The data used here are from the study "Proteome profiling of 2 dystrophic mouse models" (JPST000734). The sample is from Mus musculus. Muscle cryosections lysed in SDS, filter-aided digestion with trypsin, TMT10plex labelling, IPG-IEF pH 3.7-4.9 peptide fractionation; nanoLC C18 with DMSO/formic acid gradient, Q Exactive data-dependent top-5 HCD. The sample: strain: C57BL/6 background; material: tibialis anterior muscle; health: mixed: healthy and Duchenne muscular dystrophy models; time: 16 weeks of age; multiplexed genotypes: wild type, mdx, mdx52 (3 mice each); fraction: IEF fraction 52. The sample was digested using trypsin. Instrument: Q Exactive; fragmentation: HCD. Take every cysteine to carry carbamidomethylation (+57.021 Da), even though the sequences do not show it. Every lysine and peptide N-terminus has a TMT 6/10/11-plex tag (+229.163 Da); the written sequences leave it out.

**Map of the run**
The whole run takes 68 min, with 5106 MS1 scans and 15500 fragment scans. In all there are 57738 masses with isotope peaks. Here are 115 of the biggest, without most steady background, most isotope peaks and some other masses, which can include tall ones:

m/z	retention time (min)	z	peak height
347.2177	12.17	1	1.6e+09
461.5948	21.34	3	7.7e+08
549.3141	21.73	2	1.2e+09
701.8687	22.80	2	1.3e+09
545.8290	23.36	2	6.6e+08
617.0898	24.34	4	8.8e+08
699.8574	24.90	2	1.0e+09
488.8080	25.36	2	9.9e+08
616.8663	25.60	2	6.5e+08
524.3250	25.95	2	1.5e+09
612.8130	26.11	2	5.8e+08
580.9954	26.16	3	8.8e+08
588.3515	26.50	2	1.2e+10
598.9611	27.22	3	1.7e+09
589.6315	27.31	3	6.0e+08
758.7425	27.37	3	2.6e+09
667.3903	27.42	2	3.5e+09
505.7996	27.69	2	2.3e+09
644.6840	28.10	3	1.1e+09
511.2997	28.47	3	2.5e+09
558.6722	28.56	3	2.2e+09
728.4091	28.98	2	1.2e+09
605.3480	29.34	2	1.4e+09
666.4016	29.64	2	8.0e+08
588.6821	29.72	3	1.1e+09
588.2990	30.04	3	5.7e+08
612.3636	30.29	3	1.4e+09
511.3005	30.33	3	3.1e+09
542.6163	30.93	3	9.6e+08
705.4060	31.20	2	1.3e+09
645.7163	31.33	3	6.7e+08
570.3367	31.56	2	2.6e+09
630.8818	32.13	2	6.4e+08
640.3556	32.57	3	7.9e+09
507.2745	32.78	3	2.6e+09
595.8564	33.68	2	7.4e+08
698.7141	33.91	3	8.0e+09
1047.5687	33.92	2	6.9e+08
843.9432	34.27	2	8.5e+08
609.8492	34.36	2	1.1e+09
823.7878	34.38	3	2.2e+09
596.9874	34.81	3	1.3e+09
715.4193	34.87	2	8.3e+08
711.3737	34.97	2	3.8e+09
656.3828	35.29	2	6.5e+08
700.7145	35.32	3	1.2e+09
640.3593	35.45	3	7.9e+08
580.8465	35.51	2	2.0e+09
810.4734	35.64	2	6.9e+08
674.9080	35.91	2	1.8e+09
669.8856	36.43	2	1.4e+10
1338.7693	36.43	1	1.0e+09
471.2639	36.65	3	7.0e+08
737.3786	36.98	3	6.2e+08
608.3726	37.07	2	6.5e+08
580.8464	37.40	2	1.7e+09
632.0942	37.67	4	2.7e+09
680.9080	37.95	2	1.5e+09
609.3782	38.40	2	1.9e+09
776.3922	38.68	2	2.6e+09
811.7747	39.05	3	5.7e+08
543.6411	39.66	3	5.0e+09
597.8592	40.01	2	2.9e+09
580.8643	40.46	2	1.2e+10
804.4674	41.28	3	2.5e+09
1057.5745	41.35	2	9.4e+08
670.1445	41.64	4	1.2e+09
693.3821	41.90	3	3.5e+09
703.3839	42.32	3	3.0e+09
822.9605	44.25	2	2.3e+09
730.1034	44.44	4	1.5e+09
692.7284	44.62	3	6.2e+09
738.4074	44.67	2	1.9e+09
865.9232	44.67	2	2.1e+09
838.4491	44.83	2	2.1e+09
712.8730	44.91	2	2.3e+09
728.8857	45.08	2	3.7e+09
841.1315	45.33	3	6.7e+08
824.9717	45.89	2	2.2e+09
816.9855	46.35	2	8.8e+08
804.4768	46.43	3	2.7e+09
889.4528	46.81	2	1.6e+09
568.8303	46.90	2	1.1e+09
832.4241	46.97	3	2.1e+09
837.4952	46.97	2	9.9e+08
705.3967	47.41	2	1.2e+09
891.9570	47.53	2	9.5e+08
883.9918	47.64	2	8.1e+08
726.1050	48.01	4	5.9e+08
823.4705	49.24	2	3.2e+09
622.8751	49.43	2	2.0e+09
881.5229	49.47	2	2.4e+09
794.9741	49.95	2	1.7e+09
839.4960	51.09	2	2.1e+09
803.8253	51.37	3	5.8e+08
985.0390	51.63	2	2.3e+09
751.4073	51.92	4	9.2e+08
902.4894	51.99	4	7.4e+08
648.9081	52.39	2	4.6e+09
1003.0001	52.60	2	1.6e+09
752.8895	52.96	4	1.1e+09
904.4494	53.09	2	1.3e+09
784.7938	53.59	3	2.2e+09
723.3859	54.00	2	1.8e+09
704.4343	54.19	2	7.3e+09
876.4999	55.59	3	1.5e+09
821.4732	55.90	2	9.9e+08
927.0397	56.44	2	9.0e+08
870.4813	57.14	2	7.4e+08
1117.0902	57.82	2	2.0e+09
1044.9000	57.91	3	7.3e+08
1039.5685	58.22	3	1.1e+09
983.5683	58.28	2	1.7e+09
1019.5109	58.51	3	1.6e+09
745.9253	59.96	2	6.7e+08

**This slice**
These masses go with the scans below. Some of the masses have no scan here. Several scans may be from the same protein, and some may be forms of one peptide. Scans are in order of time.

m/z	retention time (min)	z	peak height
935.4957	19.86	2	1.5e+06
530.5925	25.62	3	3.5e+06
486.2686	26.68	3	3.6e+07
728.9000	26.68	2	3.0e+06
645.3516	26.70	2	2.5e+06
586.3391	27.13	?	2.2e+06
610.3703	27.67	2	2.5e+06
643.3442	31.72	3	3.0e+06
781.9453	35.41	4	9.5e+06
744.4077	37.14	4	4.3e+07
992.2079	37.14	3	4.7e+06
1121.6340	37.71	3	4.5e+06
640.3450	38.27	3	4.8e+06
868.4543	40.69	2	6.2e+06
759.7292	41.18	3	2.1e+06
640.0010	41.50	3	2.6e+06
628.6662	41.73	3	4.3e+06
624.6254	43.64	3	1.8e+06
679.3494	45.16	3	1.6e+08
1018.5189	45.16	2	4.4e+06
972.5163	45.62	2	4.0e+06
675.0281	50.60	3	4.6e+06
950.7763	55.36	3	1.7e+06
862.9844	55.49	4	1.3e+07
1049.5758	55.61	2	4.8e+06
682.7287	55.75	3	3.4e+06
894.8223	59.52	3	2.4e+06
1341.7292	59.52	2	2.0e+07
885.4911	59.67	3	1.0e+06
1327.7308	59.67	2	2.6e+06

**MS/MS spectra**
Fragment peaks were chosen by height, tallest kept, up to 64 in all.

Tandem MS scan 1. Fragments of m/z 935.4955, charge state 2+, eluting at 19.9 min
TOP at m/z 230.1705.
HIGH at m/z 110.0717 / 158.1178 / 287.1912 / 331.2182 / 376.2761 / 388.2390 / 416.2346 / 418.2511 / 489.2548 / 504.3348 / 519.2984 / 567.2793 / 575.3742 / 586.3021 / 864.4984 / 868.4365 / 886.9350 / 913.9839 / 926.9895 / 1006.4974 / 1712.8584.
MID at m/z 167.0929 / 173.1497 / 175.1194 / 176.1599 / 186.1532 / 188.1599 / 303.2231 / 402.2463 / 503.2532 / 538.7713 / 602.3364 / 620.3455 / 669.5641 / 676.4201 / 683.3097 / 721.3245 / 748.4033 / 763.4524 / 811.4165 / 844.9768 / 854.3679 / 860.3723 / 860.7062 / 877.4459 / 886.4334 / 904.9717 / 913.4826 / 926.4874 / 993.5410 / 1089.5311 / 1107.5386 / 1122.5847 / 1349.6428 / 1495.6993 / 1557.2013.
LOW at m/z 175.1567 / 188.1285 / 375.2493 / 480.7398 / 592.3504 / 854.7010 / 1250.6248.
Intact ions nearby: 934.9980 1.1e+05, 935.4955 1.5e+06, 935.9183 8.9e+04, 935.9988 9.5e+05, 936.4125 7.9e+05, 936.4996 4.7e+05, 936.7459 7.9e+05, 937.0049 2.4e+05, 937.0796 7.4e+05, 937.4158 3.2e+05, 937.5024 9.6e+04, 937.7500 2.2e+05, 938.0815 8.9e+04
Interpreted peaks: y1 376.2761, y2 504.3348, y3 575.3742, y4 676.4201, y5 763.4524, y6 864.4984, y7 993.5410, y8 1122.5847, b1 331.2182, b2 418.2511, b3 519.2984, b4 620.3455, b5 748.4033, b6 877.4459, b7 1006.4974, b8 1107.5386, b4-H2O 602.3364, b8-H2O 1089.5311, a1 303.2231, a4 592.3504, p-H2O++ 926.4874, p-NH3++ 926.9895, tag ion 230.1705
Best hit: TSTTQEETSTAQK
Conf.: secure
Other contenders: -
From: Interferon-activable protein 205-A (Ifi205a, Q8CGE8)

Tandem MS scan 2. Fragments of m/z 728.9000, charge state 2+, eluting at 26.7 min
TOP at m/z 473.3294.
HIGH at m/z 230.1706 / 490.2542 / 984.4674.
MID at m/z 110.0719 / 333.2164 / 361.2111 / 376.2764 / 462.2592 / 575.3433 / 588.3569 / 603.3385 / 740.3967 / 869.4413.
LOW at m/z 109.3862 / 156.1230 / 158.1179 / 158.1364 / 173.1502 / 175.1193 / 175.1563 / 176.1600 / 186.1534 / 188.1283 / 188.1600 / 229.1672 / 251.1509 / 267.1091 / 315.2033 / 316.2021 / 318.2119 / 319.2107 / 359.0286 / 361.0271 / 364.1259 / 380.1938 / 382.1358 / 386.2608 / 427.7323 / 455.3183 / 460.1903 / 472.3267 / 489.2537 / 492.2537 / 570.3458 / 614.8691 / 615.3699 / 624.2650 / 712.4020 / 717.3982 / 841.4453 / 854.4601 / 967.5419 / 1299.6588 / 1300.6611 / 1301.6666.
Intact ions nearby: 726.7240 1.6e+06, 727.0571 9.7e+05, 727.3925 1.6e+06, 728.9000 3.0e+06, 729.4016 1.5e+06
Interpreted peaks: y1 376.2764, y2 473.3294, y3 588.3569, y4 717.3982, y5 854.4601, y5++ 427.7323, y6 967.5419, b1 361.2111, b2 490.2542, b3 603.3385, b4 740.3967, b5 869.4413, b6 984.4674, y2-H2O 455.3183, y3-H2O 570.3458, a1 333.2164, a2 462.2592, a3 575.3433, a4 712.4020, a5 841.4453, internal IH 251.1509, internal HE 267.1091, internal HED-H2O 364.1259, internal EIH 380.1938, internal HED 382.1358, imm(H) 110.0719, tag ion 230.1706
Best hit: MEIHEDPK
Conf.: secure
Other contenders: -
From: Myosin-binding protein C, fast-type (Mybpc2, Q5XKE0)

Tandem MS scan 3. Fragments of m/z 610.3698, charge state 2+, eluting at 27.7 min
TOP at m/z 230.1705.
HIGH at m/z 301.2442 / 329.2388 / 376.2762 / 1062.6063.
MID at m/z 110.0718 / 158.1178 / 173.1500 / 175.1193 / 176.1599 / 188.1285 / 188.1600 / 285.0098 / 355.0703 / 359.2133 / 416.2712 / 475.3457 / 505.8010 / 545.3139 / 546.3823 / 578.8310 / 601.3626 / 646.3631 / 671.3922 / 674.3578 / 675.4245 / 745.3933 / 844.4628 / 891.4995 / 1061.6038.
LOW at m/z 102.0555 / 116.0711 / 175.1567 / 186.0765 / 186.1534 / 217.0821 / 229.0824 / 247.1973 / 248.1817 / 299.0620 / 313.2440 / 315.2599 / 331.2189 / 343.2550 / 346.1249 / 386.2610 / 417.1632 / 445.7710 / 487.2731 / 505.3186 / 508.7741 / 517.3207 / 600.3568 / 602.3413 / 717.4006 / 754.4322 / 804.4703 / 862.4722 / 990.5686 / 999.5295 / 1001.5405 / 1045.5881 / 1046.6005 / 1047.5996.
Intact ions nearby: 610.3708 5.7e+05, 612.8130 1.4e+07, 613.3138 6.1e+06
Interpreted peaks: y1 376.2762, y2 475.3457, y3 546.3823, y4 675.4245, y5 804.4703, y6 891.4995, b1 329.2388, b2 416.2712, b3 545.3139, b4 674.3578, b5 745.3933, b6 844.4628, a1 301.2442, a3 517.3207, a4 646.3631, a5 717.4006, p-H2O++ 601.3626, internal SEE 346.1249, internal SEEA 417.1632, imm(E) 102.0555, tag ion 230.1705
Best hit: VSEEAVK
Conf.: secure
Other contenders: -
From: Protein phosphatase 1B (Ppm1b, P36993)

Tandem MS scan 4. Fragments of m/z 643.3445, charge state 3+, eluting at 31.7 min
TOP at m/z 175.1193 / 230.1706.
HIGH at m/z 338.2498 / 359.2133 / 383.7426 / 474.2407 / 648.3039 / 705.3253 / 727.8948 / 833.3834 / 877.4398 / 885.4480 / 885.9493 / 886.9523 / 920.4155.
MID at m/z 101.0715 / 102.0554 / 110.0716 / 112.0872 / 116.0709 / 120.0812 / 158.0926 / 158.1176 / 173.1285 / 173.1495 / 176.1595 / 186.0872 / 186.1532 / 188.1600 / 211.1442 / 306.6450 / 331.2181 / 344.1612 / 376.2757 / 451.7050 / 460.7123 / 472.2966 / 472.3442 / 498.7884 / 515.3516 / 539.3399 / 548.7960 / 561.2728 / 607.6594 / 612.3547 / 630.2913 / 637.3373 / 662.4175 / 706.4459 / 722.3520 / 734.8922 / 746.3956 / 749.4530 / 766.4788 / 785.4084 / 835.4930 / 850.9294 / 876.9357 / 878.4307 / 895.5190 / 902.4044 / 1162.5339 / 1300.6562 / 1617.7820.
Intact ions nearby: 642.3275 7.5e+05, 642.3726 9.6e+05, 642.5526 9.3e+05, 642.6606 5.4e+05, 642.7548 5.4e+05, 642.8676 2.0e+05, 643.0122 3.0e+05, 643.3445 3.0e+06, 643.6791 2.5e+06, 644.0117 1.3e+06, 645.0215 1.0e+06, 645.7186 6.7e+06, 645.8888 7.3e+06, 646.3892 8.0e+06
Interpreted peaks: y1 175.1193, y4 766.4788, y4++ 383.7426, y5 895.5190, y8++ 612.3547, y11++ 727.8948, y12++ 785.4084, b1 359.2133, b2 474.2407, b3 561.2728, b4 648.3039, b5 705.3253, b6 833.3834, b7 920.4155, b9 1162.5339, y1-NH3 158.0926, y2-NH3 515.3516, y3-NH3 662.4175, y4-NH3 749.4530, b4-H2O 630.2913, b7-H2O 902.4044, a1 331.2181, p-H2O+++ 637.3373, internal GQ 186.0872, imm(Q) 101.0715, imm(E) 102.0554, imm(R-NH3) 112.0872, imm(F) 120.0812, tag ion 230.1706
Best hit: Q(deam)DSSGQSLESFKR
Conf.: secure
Other contenders: -
From: Myosin-binding protein C, fast-type (Mybpc2, Q5XKE0)

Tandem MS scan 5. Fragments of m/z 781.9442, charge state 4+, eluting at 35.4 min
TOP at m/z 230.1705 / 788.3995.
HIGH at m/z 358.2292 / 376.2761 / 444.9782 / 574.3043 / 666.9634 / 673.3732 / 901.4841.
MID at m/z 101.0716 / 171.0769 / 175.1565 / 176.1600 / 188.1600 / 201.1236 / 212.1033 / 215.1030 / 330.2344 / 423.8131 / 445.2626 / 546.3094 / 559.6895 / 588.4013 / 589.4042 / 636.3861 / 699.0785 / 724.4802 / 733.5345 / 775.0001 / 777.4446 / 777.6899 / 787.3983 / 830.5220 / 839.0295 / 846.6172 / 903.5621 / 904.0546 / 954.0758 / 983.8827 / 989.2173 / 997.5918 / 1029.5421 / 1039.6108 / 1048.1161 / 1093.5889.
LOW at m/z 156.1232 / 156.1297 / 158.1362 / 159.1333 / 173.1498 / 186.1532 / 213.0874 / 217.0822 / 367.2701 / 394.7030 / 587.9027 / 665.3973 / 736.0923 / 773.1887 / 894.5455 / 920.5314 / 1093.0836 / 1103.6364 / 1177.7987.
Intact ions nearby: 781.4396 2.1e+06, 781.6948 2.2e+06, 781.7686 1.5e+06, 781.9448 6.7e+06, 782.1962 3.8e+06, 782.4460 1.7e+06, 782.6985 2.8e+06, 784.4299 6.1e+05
Interpreted peaks: y1 376.2761, y2 733.5345, y2++ 367.2701, y3 846.6172, y3++ 423.8131, y5++ 666.9634, y5+++ 444.9782, y6++ 724.4802, y7++ 775.0001, y8++ 839.0295, y8+++ 559.6895, y10++ 954.0758, y10+++ 636.3861, y11++ 997.5918, y11+++ 665.3973, y12++ 1048.1161, y12+++ 699.0785, b1 358.2292, b2 445.2626, b3 574.3043, b4 673.3732, b5 788.3995, b6 901.4841, b7 1029.5421, y8-NH3++ 830.5220, y9-H2O++ 894.5455, y12-NH3++ 1039.6108, y13-NH3++ 1103.6364, a1 330.2344, a3 546.3094, p-NH3++++ 777.4446, internal VD 215.1030, internal SE 217.0822, imm(Q) 101.0716, tag ion 230.1705, p-NH3++++ 13C 777.6899
Best hit: QSEVDIQTSTEQTDKEIKK as its M+1 isotope
Conf.: secure
Other contenders: -
From: Xin actin-binding repeat-containing protein 2 (Xirp2, Q4U4S6)

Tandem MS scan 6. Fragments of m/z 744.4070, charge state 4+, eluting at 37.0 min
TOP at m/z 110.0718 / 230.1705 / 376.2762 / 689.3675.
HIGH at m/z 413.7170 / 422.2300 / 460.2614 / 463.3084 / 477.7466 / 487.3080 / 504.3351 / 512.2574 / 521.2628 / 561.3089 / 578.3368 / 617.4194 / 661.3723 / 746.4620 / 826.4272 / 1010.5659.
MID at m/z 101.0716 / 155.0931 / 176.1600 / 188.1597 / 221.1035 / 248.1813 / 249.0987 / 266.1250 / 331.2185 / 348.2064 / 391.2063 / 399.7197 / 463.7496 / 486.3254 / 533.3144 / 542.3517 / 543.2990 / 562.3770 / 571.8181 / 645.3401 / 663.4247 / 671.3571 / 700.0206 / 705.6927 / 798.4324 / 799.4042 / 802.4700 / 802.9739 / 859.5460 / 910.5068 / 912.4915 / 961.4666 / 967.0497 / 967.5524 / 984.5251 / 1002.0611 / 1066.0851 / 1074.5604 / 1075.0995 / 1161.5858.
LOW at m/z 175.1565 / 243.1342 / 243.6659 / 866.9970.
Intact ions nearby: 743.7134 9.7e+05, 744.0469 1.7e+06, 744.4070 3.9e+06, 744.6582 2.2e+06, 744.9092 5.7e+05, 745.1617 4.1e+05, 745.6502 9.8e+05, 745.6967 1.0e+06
Interpreted peaks: y1 376.2762, y2 504.3351, y3 617.4194, y4 746.4620, y5 859.5460, y9++ 802.4700, y10++ 866.9970, y11++ 910.5068, y12++ 967.0497, y13++ 1010.5659, b1 331.2185, b2 460.2614, b3 561.3089, b4 689.3675, b5 826.4272, b5++ 413.7170, b6++ 477.7466, b7++ 521.2628, b14+++ 705.6927, y2-H2O 486.3254, y2-NH3 487.3080, y13-NH3++ 1002.0611, y14-NH3++ 1066.0851, b3-H2O 543.2990, b4-H2O 671.3571, b7-H2O++ 512.2574, a3 533.3144, a4 661.3723, a5 798.4324, internal EI 243.1342, internal QH 266.1250, imm(Q) 101.0716, imm(H) 110.0718, tag ion 230.1705, y9++ 13C 802.9739, y12++ 13C 967.5524
Best hit: TETQHQSLSEKEEEIELQK as its M+1 isotope
Conf.: secure
Other contenders: -
From: Xin actin-binding repeat-containing protein 2 (Xirp2, Q4U4S6)

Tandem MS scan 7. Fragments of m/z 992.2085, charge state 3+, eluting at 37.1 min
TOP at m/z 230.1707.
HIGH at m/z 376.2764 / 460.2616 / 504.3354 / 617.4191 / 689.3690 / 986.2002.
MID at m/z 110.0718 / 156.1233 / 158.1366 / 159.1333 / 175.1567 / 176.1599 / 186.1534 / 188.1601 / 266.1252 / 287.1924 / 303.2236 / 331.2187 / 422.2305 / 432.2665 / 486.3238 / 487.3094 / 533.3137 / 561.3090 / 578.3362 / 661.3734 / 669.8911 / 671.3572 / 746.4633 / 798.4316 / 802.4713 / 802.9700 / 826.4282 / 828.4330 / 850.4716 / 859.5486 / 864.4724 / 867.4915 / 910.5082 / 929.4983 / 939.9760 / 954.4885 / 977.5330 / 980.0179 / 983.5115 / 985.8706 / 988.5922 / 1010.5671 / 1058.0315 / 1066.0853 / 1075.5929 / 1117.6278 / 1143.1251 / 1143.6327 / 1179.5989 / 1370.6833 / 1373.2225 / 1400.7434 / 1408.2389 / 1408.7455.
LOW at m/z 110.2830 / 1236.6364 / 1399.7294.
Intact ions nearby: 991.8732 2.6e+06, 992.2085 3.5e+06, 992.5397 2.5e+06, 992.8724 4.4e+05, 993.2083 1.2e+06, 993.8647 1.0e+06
Interpreted peaks: y1 376.2764, y2 504.3354, y3 617.4191, y4 746.4633, y5 859.5486, y6 988.5922, y7 1117.6278, y9++ 802.4713, y11++ 910.5082, y13++ 1010.5671, y15++ 1143.1251, b1 331.2187, b2 460.2616, b3 561.3090, b4 689.3690, b5 826.4282, b6 954.4885, b10 1370.6833, b11++ 864.4724, b14++ 1058.0315, y2-H2O 486.3238, y2-NH3 487.3094, y14-NH3++ 1066.0853, b4-H2O 671.3572, a1 303.2236, a2 432.2665, a3 533.3137, a4 661.3734, a5 798.4316, p-H2O+++ 985.8706, p-NH3+++ 986.2002, internal QH 266.1252, imm(H) 110.0718, tag ion 230.1707, y9++ 13C 802.9700, y15++ 13C 1143.6327
Best hit: TETQHQSLSEKEEEIELQK as its M+1 isotope
Conf.: secure
Other contenders: -
From: Xin actin-binding repeat-containing protein 2 (Xirp2, Q4U4S6)

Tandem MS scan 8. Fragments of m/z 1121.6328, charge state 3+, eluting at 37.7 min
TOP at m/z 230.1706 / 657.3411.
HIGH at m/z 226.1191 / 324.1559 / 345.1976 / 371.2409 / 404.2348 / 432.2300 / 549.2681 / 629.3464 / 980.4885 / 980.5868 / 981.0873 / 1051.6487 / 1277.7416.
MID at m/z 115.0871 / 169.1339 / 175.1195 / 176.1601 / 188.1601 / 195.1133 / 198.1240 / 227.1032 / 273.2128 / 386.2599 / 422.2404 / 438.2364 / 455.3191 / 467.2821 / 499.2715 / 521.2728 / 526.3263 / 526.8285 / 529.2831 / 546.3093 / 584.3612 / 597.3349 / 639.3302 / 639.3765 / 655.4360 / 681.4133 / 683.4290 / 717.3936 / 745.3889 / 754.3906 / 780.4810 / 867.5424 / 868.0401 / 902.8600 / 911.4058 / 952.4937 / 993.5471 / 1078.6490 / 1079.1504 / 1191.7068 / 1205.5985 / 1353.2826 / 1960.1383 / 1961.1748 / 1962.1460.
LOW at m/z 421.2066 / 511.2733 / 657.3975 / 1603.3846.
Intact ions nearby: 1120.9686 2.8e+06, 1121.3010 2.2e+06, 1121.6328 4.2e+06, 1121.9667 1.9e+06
Interpreted peaks: y1 175.1195, y3 371.2409, y5 597.3349, y7 1051.6487, y7++ 526.3263, y9 1277.7416, y9++ 639.3765, y11++ 867.5424, y13++ 980.5868, y15++ 1078.6490, b1 345.1976, b2 432.2300, b3 529.2831, b4 657.3411, b5 754.3906, b7 980.4885, b9 1205.5985, b3-H2O 511.2733, b4-H2O 639.3302, a2 404.2348, a4 629.3464, a7 952.4937, internal PP 195.1133, internal PQ-CO 198.1240, internal PQ 226.1191, internal PE 227.1032, internal PPE 324.1559, internal PPEP 421.2066, internal PQPV 422.2404, internal PK 455.3191, internal PQPPE 549.2681, internal PEK 584.3612, internal PEPK 681.4133, internal VPEK 683.4290, internal PVPEK 780.4810, tag ion 230.1706, y7++ 13C 526.8285, y11++ 13C 868.0401, y13++ 13C 981.0873, y15++ 13C 1079.1504
Best hit: DSPQPPEPQPVPEKVPEPKPEPVR as its M+2 isotope
Conf.: probable
Other contenders: -
From: Striated muscle-specific serine/threonine-protein kinase (Speg, Q62407)

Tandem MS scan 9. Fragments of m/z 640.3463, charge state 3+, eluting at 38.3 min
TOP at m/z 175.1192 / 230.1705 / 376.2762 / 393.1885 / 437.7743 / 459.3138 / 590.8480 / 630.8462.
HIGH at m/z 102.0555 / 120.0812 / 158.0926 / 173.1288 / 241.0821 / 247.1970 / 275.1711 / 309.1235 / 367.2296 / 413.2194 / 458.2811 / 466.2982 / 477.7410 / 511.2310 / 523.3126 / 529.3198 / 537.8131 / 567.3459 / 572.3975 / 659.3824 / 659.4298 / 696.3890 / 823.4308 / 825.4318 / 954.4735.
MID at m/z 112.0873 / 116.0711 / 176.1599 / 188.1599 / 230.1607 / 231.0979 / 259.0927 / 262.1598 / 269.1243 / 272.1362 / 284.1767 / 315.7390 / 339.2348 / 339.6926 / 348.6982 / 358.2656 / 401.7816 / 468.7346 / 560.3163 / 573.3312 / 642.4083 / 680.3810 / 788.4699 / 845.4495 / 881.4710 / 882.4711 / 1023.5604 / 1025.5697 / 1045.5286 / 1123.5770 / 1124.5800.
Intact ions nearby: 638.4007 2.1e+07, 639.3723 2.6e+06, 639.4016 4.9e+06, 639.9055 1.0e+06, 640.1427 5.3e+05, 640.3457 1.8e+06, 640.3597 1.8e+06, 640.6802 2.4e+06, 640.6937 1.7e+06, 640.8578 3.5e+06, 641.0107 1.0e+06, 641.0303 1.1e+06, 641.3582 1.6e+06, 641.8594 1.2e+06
Interpreted peaks: y1 376.2762, y2 523.3126, y2++ 262.1598, b1 367.2296, b2 466.2982, b3 567.3459, b3++ 284.1767, b4 696.3890, b4++ 348.6982, b5 825.4318, b5++ 413.2194, b6 954.4735, b6++ 477.7410, y1-H2O 358.2656, y2-CH4SO 459.3138, y2-CH4SO++ 230.1607, y3-CH4SO 572.3975, y4-CH4SO 659.4298, y5-CH4SO 788.4699, b3-H2O++ 275.1711, b4-H2O++ 339.6926, b6-H2O++ 468.7346, a1 339.2348, imm(E) 102.0555, tag ion 230.1705
Best hit: HVTEEEIESLM(ox)K
Conf.: secure
Other contenders: -
From: Troponin C, skeletal muscle (Tnnc2, P20801)

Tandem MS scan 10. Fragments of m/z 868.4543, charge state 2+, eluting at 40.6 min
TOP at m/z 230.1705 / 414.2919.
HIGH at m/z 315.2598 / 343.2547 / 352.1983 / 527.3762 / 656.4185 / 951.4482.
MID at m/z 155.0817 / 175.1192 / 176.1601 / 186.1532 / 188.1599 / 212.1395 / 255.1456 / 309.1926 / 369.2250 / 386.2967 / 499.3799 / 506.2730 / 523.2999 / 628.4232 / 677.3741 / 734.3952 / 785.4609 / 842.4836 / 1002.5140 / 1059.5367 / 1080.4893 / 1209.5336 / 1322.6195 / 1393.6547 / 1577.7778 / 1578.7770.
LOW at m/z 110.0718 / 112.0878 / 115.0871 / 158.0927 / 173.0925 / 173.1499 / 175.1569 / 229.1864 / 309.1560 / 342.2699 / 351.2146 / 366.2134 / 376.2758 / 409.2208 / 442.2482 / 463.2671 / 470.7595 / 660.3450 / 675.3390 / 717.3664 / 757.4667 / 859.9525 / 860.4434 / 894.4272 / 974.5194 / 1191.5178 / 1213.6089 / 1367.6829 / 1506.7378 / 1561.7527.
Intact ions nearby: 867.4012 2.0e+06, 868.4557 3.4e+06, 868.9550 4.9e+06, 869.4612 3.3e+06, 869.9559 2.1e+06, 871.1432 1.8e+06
Interpreted peaks: y1 175.1192, y3 369.2250, y5 523.2999, y7 677.3741, y8 734.3952, y9 894.4272, y10 951.4482, y11 1080.4893, y12 1209.5336, y13 1322.6195, y14 1393.6547, b1 343.2547, b2 414.2919, b3 527.3762, b4 656.4185, b5 785.4609, b6 842.4836, b7 1002.5140, b8 1059.5367, b10 1213.6089, b12 1367.6829, y1-NH3 158.0927, y2-NH3 255.1456, y3-H2O 351.2146, y3-NH3 352.1983, y4-NH3 409.2208, y5-NH3 506.2730, y7-NH3 660.3450, y8-NH3 717.3664, y12-H2O 1191.5178, a1 315.2598, a2 386.2967, a3 499.3799, a4 628.4232, a5 757.4667, a7 974.5194, internal GP 155.0817, internal GPGP 309.1560, imm(R-NH3) 112.0878, tag ion 230.1705
Best hit: LALEEGCGPGPGPPR
Conf.: secure
Other contenders: -
From: E3 ubiquitin-protein ligase TRIM47 (Trim47, Q8C0E3)

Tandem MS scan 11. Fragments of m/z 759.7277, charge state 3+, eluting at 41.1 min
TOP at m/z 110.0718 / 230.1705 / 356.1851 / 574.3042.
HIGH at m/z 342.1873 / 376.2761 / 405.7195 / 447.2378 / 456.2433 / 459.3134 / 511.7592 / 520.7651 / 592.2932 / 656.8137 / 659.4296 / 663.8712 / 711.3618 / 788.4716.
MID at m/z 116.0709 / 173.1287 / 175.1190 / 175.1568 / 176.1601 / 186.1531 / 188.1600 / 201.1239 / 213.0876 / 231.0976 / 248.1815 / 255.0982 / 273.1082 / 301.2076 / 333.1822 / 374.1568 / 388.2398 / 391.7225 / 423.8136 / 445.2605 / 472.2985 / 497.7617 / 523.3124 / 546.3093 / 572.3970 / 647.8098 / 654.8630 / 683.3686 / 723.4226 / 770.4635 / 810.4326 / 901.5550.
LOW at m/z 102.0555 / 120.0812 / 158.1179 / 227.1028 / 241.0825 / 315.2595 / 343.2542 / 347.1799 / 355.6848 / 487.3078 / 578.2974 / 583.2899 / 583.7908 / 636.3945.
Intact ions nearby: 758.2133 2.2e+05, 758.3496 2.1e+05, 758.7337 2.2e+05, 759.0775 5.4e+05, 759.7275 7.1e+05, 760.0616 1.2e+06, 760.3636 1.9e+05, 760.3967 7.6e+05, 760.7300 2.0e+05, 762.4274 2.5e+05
Against scan 9, the neutral mass is about 358.14 Da heavier. The peaks in common include scan 9's y1 and y2. Moved by the same mass, divided by the ion's charge: scan 9's b5++ to 592.2932 (b9++ here), b6++ to 656.8137 (b10++ here).
Interpreted peaks: y1 376.2761, y2 523.3124, y3 636.3945, y4 723.4226, b1 301.2076, b2 388.2398, b3 445.2605, b4 574.3042, b5 711.3618, b5++ 356.1851, b6 810.4326, b6++ 405.7195, b7++ 456.2433, b8++ 520.7651, b9++ 592.2932, b10++ 656.8137, y2-CH4SO 459.3134, y3-CH4SO 572.3970, y4-CH4SO 659.4296, y5-CH4SO 788.4716, y6-CH4SO 901.5550, b5-H2O++ 347.1799, b7-H2O++ 447.2378, b8-H2O++ 511.7592, b9-H2O++ 583.2899, b10-H2O++ 647.8098, a4 546.3093, a5 683.3686, internal VT-CO 173.1287, internal VT 201.1239, internal TE-H2O 213.0876, internal TE 231.0976, internal EE(me)-H2O 255.0982, internal EE(me) 273.1082, internal TEE(me) 374.1568, imm(E) 102.0555, imm(H) 110.0718, tag ion 230.1705, b9-H2O++ 13C 583.7908
Best hit: ASGEHVTEE(me)EIESLM(ox)K
Conf.: favoured
Other contenders: ASGEHVTE(me)EEIESLM(ox)K (outside chance)
The doubt is over which residue is modified.
From: Troponin C, skeletal muscle (Tnnc2, P20801)

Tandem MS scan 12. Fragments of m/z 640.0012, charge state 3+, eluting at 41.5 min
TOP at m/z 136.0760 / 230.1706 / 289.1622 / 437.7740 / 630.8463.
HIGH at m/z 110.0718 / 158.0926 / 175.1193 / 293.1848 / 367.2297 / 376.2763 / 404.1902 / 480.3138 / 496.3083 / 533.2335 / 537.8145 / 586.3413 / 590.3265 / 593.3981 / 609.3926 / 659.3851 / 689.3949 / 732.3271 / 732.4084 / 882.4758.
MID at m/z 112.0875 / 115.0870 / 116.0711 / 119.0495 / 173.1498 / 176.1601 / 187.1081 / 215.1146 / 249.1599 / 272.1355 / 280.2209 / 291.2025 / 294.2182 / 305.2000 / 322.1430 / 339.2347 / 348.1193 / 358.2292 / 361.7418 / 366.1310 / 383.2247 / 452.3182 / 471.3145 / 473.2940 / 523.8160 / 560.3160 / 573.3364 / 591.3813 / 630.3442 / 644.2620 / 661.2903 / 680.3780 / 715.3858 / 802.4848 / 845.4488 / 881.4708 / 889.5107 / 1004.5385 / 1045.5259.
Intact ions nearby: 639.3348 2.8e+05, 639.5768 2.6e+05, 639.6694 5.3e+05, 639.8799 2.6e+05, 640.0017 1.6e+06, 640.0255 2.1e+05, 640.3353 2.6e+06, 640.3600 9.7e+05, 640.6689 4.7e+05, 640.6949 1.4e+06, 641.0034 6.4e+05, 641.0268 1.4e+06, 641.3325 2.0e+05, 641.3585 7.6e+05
Interpreted peaks: y1 175.1193, y3 289.1622, y4 404.1902, y5 533.2335, y6 661.2903, y7 732.3271, b1 383.2247, b2 496.3083, b3 609.3926, b3++ 305.2000, b4++ 361.7418, y1-NH3 158.0926, y2-NH3 215.1146, y3-NH3 272.1355, y6-NH3 644.2620, y6-H2O++ 322.1430, b3-H2O 591.3813, internal YSD-H2O 348.1193, internal YSD 366.1310, imm(H) 110.0718, imm(R-NH3) 112.0875, imm(Y) 136.0760, tag ion 230.1706
Best hit: H(ox)ILIYSDVAQEDGGR
Conf.: favoured
Other contenders: -
From: Myosin-binding protein C, fast-type (Mybpc2, Q5XKE0), if the peptide is right

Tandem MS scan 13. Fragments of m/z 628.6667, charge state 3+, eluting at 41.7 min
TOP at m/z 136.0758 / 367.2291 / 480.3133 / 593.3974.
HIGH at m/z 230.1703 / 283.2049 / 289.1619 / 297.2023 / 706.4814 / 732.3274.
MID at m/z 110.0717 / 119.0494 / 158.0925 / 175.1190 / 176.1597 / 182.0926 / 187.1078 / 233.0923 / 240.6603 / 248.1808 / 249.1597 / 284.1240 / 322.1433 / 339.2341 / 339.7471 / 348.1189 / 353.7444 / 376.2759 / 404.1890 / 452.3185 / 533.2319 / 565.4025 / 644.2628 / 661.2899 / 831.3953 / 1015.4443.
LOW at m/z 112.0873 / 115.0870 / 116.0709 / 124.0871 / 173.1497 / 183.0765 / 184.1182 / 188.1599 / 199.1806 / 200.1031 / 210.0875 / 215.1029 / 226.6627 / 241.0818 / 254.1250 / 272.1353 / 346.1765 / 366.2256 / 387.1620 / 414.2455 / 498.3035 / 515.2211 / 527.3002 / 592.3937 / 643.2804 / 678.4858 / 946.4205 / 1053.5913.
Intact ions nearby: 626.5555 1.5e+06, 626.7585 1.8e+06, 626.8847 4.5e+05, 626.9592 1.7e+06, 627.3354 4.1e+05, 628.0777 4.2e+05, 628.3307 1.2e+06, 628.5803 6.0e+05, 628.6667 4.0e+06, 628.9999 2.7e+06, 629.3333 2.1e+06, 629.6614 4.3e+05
Interpreted peaks: y1 175.1190, y3 289.1619, y4 404.1890, y5 533.2319, y6 661.2899, y7 732.3274, y8 831.3953, y9 946.4205, y10 1015.4443, b1 367.2291, b1++ 184.1182, b2 480.3133, b2++ 240.6603, b3 593.3974, b3++ 297.2023, b4 706.4814, b4++ 353.7444, b7 1053.5913, b7++ 527.3002, y1-NH3 158.0925, y3-NH3 272.1353, y4-NH3 387.1620, y5-H2O 515.2211, y6-H2O 643.2804, y6-NH3 644.2628, y6-H2O++ 322.1433, a1 339.2341, a2 452.3185, a3 565.4025, a4 678.4858, internal DV-CO 187.1078, internal AQ 200.1031, internal DV 215.1029, internal YS(-h2o) 233.0923, internal S(-h2o)DV 284.1240, internal IYS(-h2o) 346.1765, internal YS(-h2o)D 348.1189, imm(H) 110.0717, imm(R-NH3) 112.0873, imm(Y) 136.0758, tag ion 230.1703
Best hit: HILIYS(-h2o)DVAQEDGGR
Conf.: favoured
Other contenders: HILIYSD(-h2o)VAQEDGGR (outside chance)
The doubt is over which residue is modified.
From: Myosin-binding protein C, fast-type (Mybpc2, Q5XKE0)

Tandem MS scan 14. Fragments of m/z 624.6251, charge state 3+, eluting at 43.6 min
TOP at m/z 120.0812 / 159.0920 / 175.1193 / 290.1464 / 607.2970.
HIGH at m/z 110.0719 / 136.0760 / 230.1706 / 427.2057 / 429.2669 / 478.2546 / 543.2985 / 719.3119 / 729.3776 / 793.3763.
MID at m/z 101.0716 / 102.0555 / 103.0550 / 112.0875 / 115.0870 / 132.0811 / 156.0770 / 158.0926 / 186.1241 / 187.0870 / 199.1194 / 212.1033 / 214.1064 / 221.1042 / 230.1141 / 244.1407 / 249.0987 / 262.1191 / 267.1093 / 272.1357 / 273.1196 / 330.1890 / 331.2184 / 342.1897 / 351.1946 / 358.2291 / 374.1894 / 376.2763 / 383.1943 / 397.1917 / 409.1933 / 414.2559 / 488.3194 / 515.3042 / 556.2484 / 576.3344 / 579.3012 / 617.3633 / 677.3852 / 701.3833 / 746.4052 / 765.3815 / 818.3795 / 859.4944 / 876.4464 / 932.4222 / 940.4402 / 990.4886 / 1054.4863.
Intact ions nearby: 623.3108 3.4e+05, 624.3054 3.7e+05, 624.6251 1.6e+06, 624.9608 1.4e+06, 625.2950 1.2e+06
Interpreted peaks: y1 175.1193, y2 290.1464, y3 427.2057, y3++ 214.1064, y4 556.2484, y5 719.3119, y6 818.3795, y7 932.4222, b1 331.2184, b2 478.2546, b3 607.2970, b4 793.3763, b5 940.4402, b6 1054.4863, y1-NH3 158.0926, y2-H2O 272.1357, y2-NH3 273.1196, y3-H2O 409.1933, b2-CH4SO 414.2559, b3-CH4SO 543.2985, b4-CH4SO 729.3776, b5-CH4SO 876.4464, b6-CH4SO 990.4886, a3 579.3012, a4 765.3815, internal EH-H2O 249.0987, internal FN 262.1191, internal EH 267.1093, imm(E) 102.0555, imm(H) 110.0719, imm(R-NH3) 112.0875, imm(F) 120.0812, imm(Y) 136.0760, imm(W) 159.0920, tag ion 230.1706
Best hit: TM(ox)EWFNVYEHN(deam)R
Conf.: secure
Other contenders: -
From: Myosin-binding protein C, fast-type (Mybpc2, Q5XKE0)

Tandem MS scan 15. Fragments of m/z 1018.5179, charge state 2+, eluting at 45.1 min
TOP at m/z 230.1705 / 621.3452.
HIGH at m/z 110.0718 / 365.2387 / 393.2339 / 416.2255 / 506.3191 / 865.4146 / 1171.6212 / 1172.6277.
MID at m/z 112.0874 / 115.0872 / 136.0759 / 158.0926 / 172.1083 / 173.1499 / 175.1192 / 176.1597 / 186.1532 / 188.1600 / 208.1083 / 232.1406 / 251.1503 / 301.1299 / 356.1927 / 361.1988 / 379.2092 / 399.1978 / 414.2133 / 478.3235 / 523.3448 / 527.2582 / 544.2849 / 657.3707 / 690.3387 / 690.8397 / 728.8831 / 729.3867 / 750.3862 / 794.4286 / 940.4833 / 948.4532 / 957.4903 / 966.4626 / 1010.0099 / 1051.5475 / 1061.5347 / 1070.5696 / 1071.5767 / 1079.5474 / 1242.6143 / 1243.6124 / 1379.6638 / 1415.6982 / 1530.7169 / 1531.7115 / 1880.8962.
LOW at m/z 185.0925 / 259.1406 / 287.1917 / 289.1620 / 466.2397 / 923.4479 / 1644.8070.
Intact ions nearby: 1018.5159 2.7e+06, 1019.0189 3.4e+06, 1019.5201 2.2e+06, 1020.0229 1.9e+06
Interpreted peaks: y1 175.1192, y2 232.1406, y4 416.2255, y5 544.2849, y6 657.3707, y7 794.4286, y8 957.4903, y9 1070.5696, y10 1171.6212, y12 1415.6982, y13 1530.7169, b1 393.2339, b2 506.3191, b3 621.3452, b4 750.3862, b5 865.4146, b6 966.4626, b7 1079.5474, b8 1242.6143, b9 1379.6638, b9++ 690.3387, y1-NH3 158.0926, y4-NH3 399.1978, y5-NH3 527.2582, b6-H2O 948.4532, b7-H2O 1061.5347, a1 365.2387, a2 478.3235, a7 1051.5475, p-NH3++ 1010.0099, internal PS 185.0925, internal HL 251.1503, internal YH 301.1299, internal HLQ 379.2092, internal IYH 414.2133, imm(H) 110.0718, imm(R-NH3) 112.0874, imm(Y) 136.0759, tag ion 230.1705, b9++ 13C 690.8397, y9 13C 1071.5767, y10 13C 1172.6277, b8 13C 1243.6124, y13 13C 1531.7115
Best hit: YLDEDTIYHLQPSGR
Conf.: secure
Other contenders: -
From: S-adenosylmethionine synthase isoform type-2 (Mat2a, Q3THS6)

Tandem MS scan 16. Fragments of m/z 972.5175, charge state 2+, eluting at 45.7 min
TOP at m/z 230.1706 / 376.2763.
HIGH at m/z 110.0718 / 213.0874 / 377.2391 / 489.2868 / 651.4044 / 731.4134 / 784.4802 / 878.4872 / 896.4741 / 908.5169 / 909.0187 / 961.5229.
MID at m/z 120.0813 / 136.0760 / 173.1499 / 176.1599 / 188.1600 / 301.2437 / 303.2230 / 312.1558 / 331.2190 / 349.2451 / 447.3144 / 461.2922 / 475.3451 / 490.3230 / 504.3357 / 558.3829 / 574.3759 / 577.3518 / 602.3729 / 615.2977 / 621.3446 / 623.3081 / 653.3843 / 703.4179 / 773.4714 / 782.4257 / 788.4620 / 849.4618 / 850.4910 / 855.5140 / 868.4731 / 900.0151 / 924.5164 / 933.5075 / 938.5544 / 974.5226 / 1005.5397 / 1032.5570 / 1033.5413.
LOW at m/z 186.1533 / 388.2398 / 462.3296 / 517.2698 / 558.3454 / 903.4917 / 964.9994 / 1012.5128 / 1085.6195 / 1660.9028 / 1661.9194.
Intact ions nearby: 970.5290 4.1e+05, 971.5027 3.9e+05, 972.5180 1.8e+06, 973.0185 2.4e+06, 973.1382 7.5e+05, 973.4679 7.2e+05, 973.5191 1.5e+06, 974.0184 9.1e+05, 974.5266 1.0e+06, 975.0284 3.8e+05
Interpreted peaks: y1 376.2763, y2 475.3451, b1 331.2190, b2 388.2398, b3 489.2868, b4 602.3729, b5 731.4134, b6 878.4872, y3-CH4SO 558.3829, y5-CH4SO 784.4802, y6-CH4SO 855.5140, b7-CH4SO 961.5229, b8-CH4SO 1032.5570, a1 303.2230, a3 461.2922, a4 574.3759, a5 703.4179, a6 850.4910, imm(F) 120.0813, tag ion 230.1706
Best hit: TGTLEFM(ox)APEM(ox)VK
Conf.: secure
Other contenders: -
From: Striated muscle-specific serine/threonine-protein kinase (Speg, Q62407)

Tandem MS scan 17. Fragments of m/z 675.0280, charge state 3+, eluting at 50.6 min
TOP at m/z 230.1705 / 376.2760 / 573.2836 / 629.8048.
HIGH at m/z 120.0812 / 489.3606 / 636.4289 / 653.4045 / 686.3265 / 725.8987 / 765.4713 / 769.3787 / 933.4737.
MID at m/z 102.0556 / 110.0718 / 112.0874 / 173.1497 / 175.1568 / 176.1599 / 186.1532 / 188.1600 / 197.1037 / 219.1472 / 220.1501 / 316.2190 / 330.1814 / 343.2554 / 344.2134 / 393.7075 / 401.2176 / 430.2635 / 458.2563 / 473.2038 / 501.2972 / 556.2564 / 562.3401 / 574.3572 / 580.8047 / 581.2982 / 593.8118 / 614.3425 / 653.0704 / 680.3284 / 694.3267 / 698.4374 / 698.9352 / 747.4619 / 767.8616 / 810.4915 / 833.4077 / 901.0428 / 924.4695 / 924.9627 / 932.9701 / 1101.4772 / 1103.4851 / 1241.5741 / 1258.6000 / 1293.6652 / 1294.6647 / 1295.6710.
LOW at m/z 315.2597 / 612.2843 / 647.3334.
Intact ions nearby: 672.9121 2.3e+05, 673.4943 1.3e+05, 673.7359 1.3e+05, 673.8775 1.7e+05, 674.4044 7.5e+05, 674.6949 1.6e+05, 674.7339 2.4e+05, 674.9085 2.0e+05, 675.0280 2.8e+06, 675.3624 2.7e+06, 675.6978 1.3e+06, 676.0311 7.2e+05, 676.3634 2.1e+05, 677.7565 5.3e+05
Interpreted peaks: y1 376.2760, y2 489.3606, y3 636.4289, y4 765.4713, y10++ 725.8987, b1 344.2134, b2 458.2563, b3 573.2836, b5++ 393.7075, b8++ 581.2982, b9 1258.6000, b9++ 629.8048, b10++ 694.3267, b11++ 767.8616, y4-H2O 747.4619, b3-NH3 556.2564, b5-NH3 769.3787, b9-NH3 1241.5741, a1 316.2190, a2 430.2635, internal IDFD(-h2o) 473.2038, imm(E) 102.0556, imm(R-NH3) 112.0874, imm(F) 120.0812, tag ion 230.1705
Best hit: NNDGRIDFD(-h2o)EFLK
Conf.: favoured
Other contenders: NNDGRID(-h2o)FDEFLK (outside chance)
The doubt is over which residue is modified.
From: Troponin C, skeletal muscle (Tnnc2, P20801)

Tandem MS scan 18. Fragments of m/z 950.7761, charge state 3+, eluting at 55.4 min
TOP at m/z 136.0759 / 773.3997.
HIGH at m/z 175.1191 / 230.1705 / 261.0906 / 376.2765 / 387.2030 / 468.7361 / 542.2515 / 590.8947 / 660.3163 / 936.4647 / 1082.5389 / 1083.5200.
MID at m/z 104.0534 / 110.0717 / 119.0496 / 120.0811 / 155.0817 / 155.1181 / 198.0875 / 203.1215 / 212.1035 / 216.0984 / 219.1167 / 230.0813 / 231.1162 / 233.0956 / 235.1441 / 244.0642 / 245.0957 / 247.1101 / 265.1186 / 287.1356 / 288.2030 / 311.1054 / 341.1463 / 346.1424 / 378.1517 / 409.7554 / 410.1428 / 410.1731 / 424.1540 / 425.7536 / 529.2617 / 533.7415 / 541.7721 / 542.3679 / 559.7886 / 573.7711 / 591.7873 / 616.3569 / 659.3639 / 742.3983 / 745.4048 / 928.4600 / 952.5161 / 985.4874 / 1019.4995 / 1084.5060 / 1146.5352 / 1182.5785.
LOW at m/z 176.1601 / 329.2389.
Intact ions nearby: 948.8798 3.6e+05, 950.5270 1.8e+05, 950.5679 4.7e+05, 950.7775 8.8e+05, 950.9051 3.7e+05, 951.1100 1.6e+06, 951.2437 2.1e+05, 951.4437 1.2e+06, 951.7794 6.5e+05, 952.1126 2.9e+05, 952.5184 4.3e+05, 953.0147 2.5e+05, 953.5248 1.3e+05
Interpreted peaks: y1 175.1191, y2 288.2030, y5 659.3639, y10 1146.5352, y10++ 573.7711, b4 660.3163, b5 773.3997, b6 936.4647, b8 1182.5785, y6-CH4SO 742.3983, y8-CH4SO 928.4600, y9-CH4SO 985.4874, y10-CH4SO 1082.5389, y10-CH4SO++ 541.7721, b7-CH4SO 1019.4995, a5 745.4048, internal PGG 212.1035, internal PGGE 341.1463, internal M(ox)VM 378.1517, internal YM(ox)V 410.1731, internal MEY 424.1540, imm(M) 104.0534, imm(H) 110.0717, imm(F) 120.0811, imm(Y) 136.0759, tag ion 230.1705
Best hit: DNSNLYM(ox)VMEYVPGGEM(ox)FSHLR
Conf.: probable
Other contenders: -
From: cAMP-dependent protein kinase catalytic subunit beta (Prkacb, P68181)

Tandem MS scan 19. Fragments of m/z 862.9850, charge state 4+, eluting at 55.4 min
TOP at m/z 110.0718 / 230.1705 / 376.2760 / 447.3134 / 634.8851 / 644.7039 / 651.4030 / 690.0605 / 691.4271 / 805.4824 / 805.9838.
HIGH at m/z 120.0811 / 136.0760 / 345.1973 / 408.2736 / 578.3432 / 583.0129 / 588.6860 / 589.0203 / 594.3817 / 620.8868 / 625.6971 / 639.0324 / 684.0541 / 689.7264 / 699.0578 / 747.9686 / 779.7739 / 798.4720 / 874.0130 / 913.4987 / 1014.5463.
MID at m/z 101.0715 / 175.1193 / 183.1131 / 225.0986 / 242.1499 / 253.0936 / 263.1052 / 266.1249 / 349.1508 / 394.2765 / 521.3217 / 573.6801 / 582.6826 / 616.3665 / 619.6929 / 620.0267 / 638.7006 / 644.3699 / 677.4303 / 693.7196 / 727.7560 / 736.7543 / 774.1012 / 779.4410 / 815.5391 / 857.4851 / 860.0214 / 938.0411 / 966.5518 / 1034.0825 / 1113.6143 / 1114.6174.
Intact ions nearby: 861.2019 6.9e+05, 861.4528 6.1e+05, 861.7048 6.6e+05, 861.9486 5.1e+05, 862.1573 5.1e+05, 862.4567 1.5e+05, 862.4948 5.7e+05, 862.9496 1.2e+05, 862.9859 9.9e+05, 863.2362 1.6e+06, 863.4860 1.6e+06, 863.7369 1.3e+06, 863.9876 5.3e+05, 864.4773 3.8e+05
Interpreted peaks: y1 376.2760, y2 447.3134, y3 594.3817, y4 651.4030, y5 798.4720, y6 913.4987, y7 1014.5463, y8 1113.6143, b1 345.1973, b3 815.5391, b3++ 408.2736, b5++ 521.3217, b6++ 578.3432, b7++ 634.8851, b8++ 691.4271, b9++ 747.9686, b10++ 805.4824, b11++ 874.0130, b11+++ 583.0129, b12++ 938.0411, b12+++ 625.6971, b13++ 966.5518, b13+++ 644.7039, b14+++ 699.0578, b15+++ 736.7543, b16+++ 779.4410, internal DH-CO 225.0986, internal IQ 242.1499, internal DH 253.0936, internal DF 263.1052, internal HQ 266.1249, internal QGY 349.1508, imm(Q) 101.0715, imm(H) 110.0718, imm(F) 120.0811, imm(Y) 136.0760, tag ion 230.1705, b16+++ 13C 779.7739, b10++ 13C 805.9838, y8 13C 1114.6174
Best hit: DLKPENLLIDHQGYIQVTDFGFAK
Conf.: secure
Other contenders: -
From: cAMP-dependent protein kinase catalytic subunit beta (Prkacb, P68181)

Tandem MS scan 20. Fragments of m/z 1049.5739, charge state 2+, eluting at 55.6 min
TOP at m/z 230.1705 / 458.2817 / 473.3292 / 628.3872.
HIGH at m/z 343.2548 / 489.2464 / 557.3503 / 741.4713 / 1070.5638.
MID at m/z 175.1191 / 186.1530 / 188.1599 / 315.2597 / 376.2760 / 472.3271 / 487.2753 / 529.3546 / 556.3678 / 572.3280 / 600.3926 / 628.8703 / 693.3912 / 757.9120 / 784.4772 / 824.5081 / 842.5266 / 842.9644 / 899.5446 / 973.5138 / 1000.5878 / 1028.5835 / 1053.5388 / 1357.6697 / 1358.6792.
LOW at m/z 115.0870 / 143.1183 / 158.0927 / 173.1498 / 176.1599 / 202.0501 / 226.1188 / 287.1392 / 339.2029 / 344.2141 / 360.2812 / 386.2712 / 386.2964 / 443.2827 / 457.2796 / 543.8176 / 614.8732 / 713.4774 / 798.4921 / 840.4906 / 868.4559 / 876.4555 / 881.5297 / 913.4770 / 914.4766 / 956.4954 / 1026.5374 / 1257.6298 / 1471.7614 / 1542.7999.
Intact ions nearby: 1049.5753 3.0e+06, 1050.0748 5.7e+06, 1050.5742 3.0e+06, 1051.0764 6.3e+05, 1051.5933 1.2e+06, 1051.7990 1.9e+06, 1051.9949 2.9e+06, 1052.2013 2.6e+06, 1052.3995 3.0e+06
Interpreted peaks: y1 175.1191, y7 876.4555, y8 973.5138, y9 1070.5638, y12 1357.6697, b1 343.2548, b2 458.2817, b3 557.3503, b4 628.3872, b5 741.4713, b6 842.5266, b7 899.5446, b8 1028.5835, y1-NH3 158.0927, y3-NH3 489.2464, y9-NH3 1053.5388, b6-H2O 824.5081, b7-H2O 881.5297, a1 315.2597, a3 529.3546, a4 600.3926, a5 713.4774, a8 1000.5878, tag ion 230.1705, y12 13C 1358.6792
Best hit: LDVAITGEPPPTATW(diox)LR
Conf.: probable
Other contenders: -
From: Myosin-binding protein C, fast-type (Mybpc2, Q5XKE0)

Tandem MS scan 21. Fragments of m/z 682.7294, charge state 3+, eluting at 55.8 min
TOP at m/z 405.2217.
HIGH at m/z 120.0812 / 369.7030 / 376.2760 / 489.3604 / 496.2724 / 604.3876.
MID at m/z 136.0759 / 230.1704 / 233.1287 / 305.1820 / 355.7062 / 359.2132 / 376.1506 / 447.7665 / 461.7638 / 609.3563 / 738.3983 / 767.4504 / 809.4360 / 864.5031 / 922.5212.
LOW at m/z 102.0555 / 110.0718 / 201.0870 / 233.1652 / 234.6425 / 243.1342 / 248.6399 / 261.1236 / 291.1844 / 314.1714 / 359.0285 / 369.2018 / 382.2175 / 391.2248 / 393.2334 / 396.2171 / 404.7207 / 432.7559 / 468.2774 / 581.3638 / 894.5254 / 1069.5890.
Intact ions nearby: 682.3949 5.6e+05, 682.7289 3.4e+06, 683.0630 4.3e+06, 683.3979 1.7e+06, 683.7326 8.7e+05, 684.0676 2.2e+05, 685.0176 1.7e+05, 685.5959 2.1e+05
Interpreted peaks: y1 376.2760, y2 489.3604, y3 604.3876, y4 767.4504, y5 864.5031, y5++ 432.7559, b1 359.2132, b2 496.2724, b2++ 248.6399, b3 609.3563, b3++ 305.1820, b4 738.3983, b4++ 369.7030, b5 809.4360, b5++ 405.2217, b6 922.5212, b6++ 461.7638, b7 1069.5890, b5-H2O++ 396.2171, a2 468.2774, a3 581.3638, a6 894.5254, internal EA 201.0870, internal PY-CO 233.1287, internal LE 243.1342, internal PY 261.1236, internal LEA 314.1714, internal PYD 376.1506, imm(E) 102.0555, imm(H) 110.0718, imm(F) 120.0812, imm(Y) 136.0759, tag ion 230.1704
Best hit: EHLEALFLPYDLK
Conf.: secure
Other contenders: -
From: RNA cytidine acetyltransferase (Nat10, Q8K224)

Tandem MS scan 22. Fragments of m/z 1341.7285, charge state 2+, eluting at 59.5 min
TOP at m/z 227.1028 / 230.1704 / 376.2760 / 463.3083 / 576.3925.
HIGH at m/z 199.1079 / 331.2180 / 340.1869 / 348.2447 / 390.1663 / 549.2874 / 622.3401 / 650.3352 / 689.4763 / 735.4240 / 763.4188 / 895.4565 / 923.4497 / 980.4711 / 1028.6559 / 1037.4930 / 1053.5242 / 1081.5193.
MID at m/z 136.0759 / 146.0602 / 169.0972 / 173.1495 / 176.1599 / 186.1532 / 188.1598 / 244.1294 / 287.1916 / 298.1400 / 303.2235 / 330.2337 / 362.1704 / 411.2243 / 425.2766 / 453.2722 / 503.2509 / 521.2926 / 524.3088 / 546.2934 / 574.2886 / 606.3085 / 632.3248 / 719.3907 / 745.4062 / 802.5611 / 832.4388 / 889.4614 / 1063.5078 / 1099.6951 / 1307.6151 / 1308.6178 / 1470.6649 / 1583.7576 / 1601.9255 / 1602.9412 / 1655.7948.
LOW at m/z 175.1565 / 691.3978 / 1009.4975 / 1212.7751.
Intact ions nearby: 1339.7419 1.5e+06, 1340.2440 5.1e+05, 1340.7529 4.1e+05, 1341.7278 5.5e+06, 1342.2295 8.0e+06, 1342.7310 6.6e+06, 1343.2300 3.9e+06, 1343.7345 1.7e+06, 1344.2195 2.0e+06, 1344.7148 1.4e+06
Interpreted peaks: y1 376.2760, y2 463.3083, y3 576.3925, y4 689.4763, y5 802.5611, y7 1028.6559, y8 1099.6951, y9 1212.7751, y12 1601.9255, b1 331.2180, b2 549.2874, b3 650.3352, b4 763.4188, b5 923.4497, b6 980.4711, b7 1081.5193, b9 1307.6151, b10 1470.6649, b11 1583.7576, b3-H2O 632.3248, b4-H2O 745.4062, b7-H2O 1063.5078, a1 303.2235, a2 521.2926, a3 622.3401, a4 735.4240, a5 895.4565, a7 1053.5242, internal AP 169.0972, internal TP 199.1079, internal PE 227.1028, internal APE 298.1400, internal PEI 340.1869, internal PEY 390.1663, internal LAPE 411.2243, internal PEII 453.2722, internal PEYL 503.2509, internal PEYLA 574.2886, imm(Y) 136.0759, tag ion 230.1704, b9 13C 1308.6178, y12 13C 1602.9412
Best hit: TW(diox)TLCGTPEYLAPEIILSK
Conf.: probable
Other contenders: -
From: cAMP-dependent protein kinase catalytic subunit beta (Prkacb, P68181) (or a close relative)

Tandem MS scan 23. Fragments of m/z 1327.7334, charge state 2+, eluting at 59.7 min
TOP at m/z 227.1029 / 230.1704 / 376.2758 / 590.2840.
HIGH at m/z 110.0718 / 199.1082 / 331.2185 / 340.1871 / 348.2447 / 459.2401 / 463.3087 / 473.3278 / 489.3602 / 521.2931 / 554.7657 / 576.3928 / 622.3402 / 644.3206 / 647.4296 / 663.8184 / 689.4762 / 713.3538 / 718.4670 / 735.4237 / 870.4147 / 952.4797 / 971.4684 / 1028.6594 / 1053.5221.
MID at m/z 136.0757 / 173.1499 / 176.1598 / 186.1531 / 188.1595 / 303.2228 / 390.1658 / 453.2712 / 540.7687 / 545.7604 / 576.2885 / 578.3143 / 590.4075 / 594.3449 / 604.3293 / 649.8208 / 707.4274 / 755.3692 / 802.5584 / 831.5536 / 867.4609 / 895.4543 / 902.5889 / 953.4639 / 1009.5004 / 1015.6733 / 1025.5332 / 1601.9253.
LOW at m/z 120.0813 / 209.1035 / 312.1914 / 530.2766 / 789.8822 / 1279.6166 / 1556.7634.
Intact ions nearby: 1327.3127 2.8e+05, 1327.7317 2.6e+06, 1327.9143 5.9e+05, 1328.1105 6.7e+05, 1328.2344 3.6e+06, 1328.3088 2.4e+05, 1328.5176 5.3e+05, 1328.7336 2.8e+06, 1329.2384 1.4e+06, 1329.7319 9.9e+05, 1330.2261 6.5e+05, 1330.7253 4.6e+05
Against scan 22, this peptide measures about 27.99 Da lighter. Shared peaks include scan 22's b1, y1, y2, y3, y4, y5, y7 and y12. Shifted by that mass: that scan's b2 to 521.2931, b3 to 622.3402, b4 to 735.4237, b5 to 895.4543, b6 to 952.4797.
Interpreted peaks: y1 376.2758, y2 463.3087, y3 576.3928, y4 689.4762, y5 802.5584, y7 1028.6594, y12 1601.9253, b1 331.2185, b2 521.2931, b3 622.3402, b4 735.4237, b5 895.4543, b6 952.4797, b7 1053.5221, b9 1279.6166, b3-H2O 604.3293, a1 303.2228, a3 594.3449, a4 707.4274, a5 867.4609, a7 1025.5332, internal PEI 340.1871, internal PEY 390.1658, internal PEII 453.2712, imm(Y) 136.0757, tag ion 230.1704
Best hit: TW(kyn)TLCGTPEYLAPEIILSK
Conf.: probable
Other contenders: -
From: cAMP-dependent protein kinase catalytic subunit beta (Prkacb, P68181) (or a close relative)

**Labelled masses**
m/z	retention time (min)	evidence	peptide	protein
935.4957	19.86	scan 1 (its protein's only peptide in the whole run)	TSTTQEETSTAQK	Ifi205a (rests on one peptide)
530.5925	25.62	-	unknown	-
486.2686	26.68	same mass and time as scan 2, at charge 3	MEIHEDPK	Mybpc2
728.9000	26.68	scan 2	MEIHEDPK	Mybpc2
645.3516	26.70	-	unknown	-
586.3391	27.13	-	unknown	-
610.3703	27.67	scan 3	VSEEAVK	Ppm1b
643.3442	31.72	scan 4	Q(deam)DSSGQSLESFKR	Mybpc2
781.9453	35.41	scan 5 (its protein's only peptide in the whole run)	QSEVDIQTSTEQTDKEIKK as its M+1 isotope	Xirp2 (rests on one peptide)
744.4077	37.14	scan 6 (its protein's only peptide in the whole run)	TETQHQSLSEKEEEIELQK as its M+1 isotope	Xirp2 (rests on one peptide)
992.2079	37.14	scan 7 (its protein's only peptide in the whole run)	TETQHQSLSEKEEEIELQK as its M+1 isotope	Xirp2 (rests on one peptide)
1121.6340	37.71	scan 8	DSPQPPEPQPVPEKVPEPKPEPVR as its M+2 isotope	Speg
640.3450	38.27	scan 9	HVTEEEIESLM(ox)K	Tnnc2
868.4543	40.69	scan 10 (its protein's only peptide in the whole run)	LALEEGCGPGPGPPR	Trim47 (rests on one peptide)
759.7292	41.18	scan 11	ASGEHVTEE(me)EIESLM(ox)K (site uncertain)	Tnnc2
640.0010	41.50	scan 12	H(ox)ILIYSDVAQEDGGR (uncertain)	Mybpc2, if the peptide is right
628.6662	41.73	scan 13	HILIYS(-h2o)DVAQEDGGR (site uncertain)	Mybpc2
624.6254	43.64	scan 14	TM(ox)EWFNVYEHN(deam)R	Mybpc2
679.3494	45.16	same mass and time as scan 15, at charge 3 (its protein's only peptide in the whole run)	YLDEDTIYHLQPSGR	Mat2a (rests on one peptide)
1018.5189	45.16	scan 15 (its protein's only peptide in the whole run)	YLDEDTIYHLQPSGR	Mat2a (rests on one peptide)
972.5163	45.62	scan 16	TGTLEFM(ox)APEM(ox)VK	Speg
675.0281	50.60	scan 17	NNDGRIDFD(-h2o)EFLK (site uncertain)	Tnnc2
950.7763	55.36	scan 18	DNSNLYM(ox)VMEYVPGGEM(ox)FSHLR	Prkacb
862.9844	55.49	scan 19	DLKPENLLIDHQGYIQVTDFGFAK	Prkacb
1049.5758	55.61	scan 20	LDVAITGEPPPTATW(diox)LR	Mybpc2
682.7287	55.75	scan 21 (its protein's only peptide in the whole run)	EHLEALFLPYDLK	Nat10 (rests on one peptide)
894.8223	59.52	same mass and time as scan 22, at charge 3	TW(diox)TLCGTPEYLAPEIILSK	Prkacb (or a close relative)
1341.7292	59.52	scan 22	TW(diox)TLCGTPEYLAPEIILSK	Prkacb (or a close relative)
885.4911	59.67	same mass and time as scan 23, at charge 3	TW(kyn)TLCGTPEYLAPEIILSK	Prkacb (or a close relative)
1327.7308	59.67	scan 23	TW(kyn)TLCGTPEYLAPEIILSK	Prkacb (or a close relative)

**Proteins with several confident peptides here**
- Scans 2, 4, 13, 14 and 20: 5 peptides of Myosin-binding protein C, fast-type (Mybpc2, Q5XKE0). These scans cover residues 154-166, 399-413, 559-575, 971-982 and 1081-1088 of its 1136 residues. Scan 12 may belong here too.
- Scans 5, 6 and 7: 2 peptides of Xin actin-binding repeat-containing protein 2 (Xirp2, Q4U4S6). These scans cover residues 2314-2332 and 2475-2493 of its 3784 residues.
- Scans 8 and 16: 2 peptides of Striated muscle-specific serine/threonine-protein kinase (Speg, Q62407). These scans cover residues 2206-2229 and 3117-3129 of its 3262 residues.
- Scans 9, 11 and 17: 3 peptides of Troponin C, skeletal muscle (Tnnc2, P20801). These scans cover residues 122-137 and 142-154 of its 160 residues.
- Scans 18, 19, 22 and 23: 3 peptides of cAMP-dependent protein kinase catalytic subunit beta (Prkacb, P68181). These scans cover residues 113-134, 167-190 and 196-214 of its 351 residues. 1 of the peptides could also come from a close relative.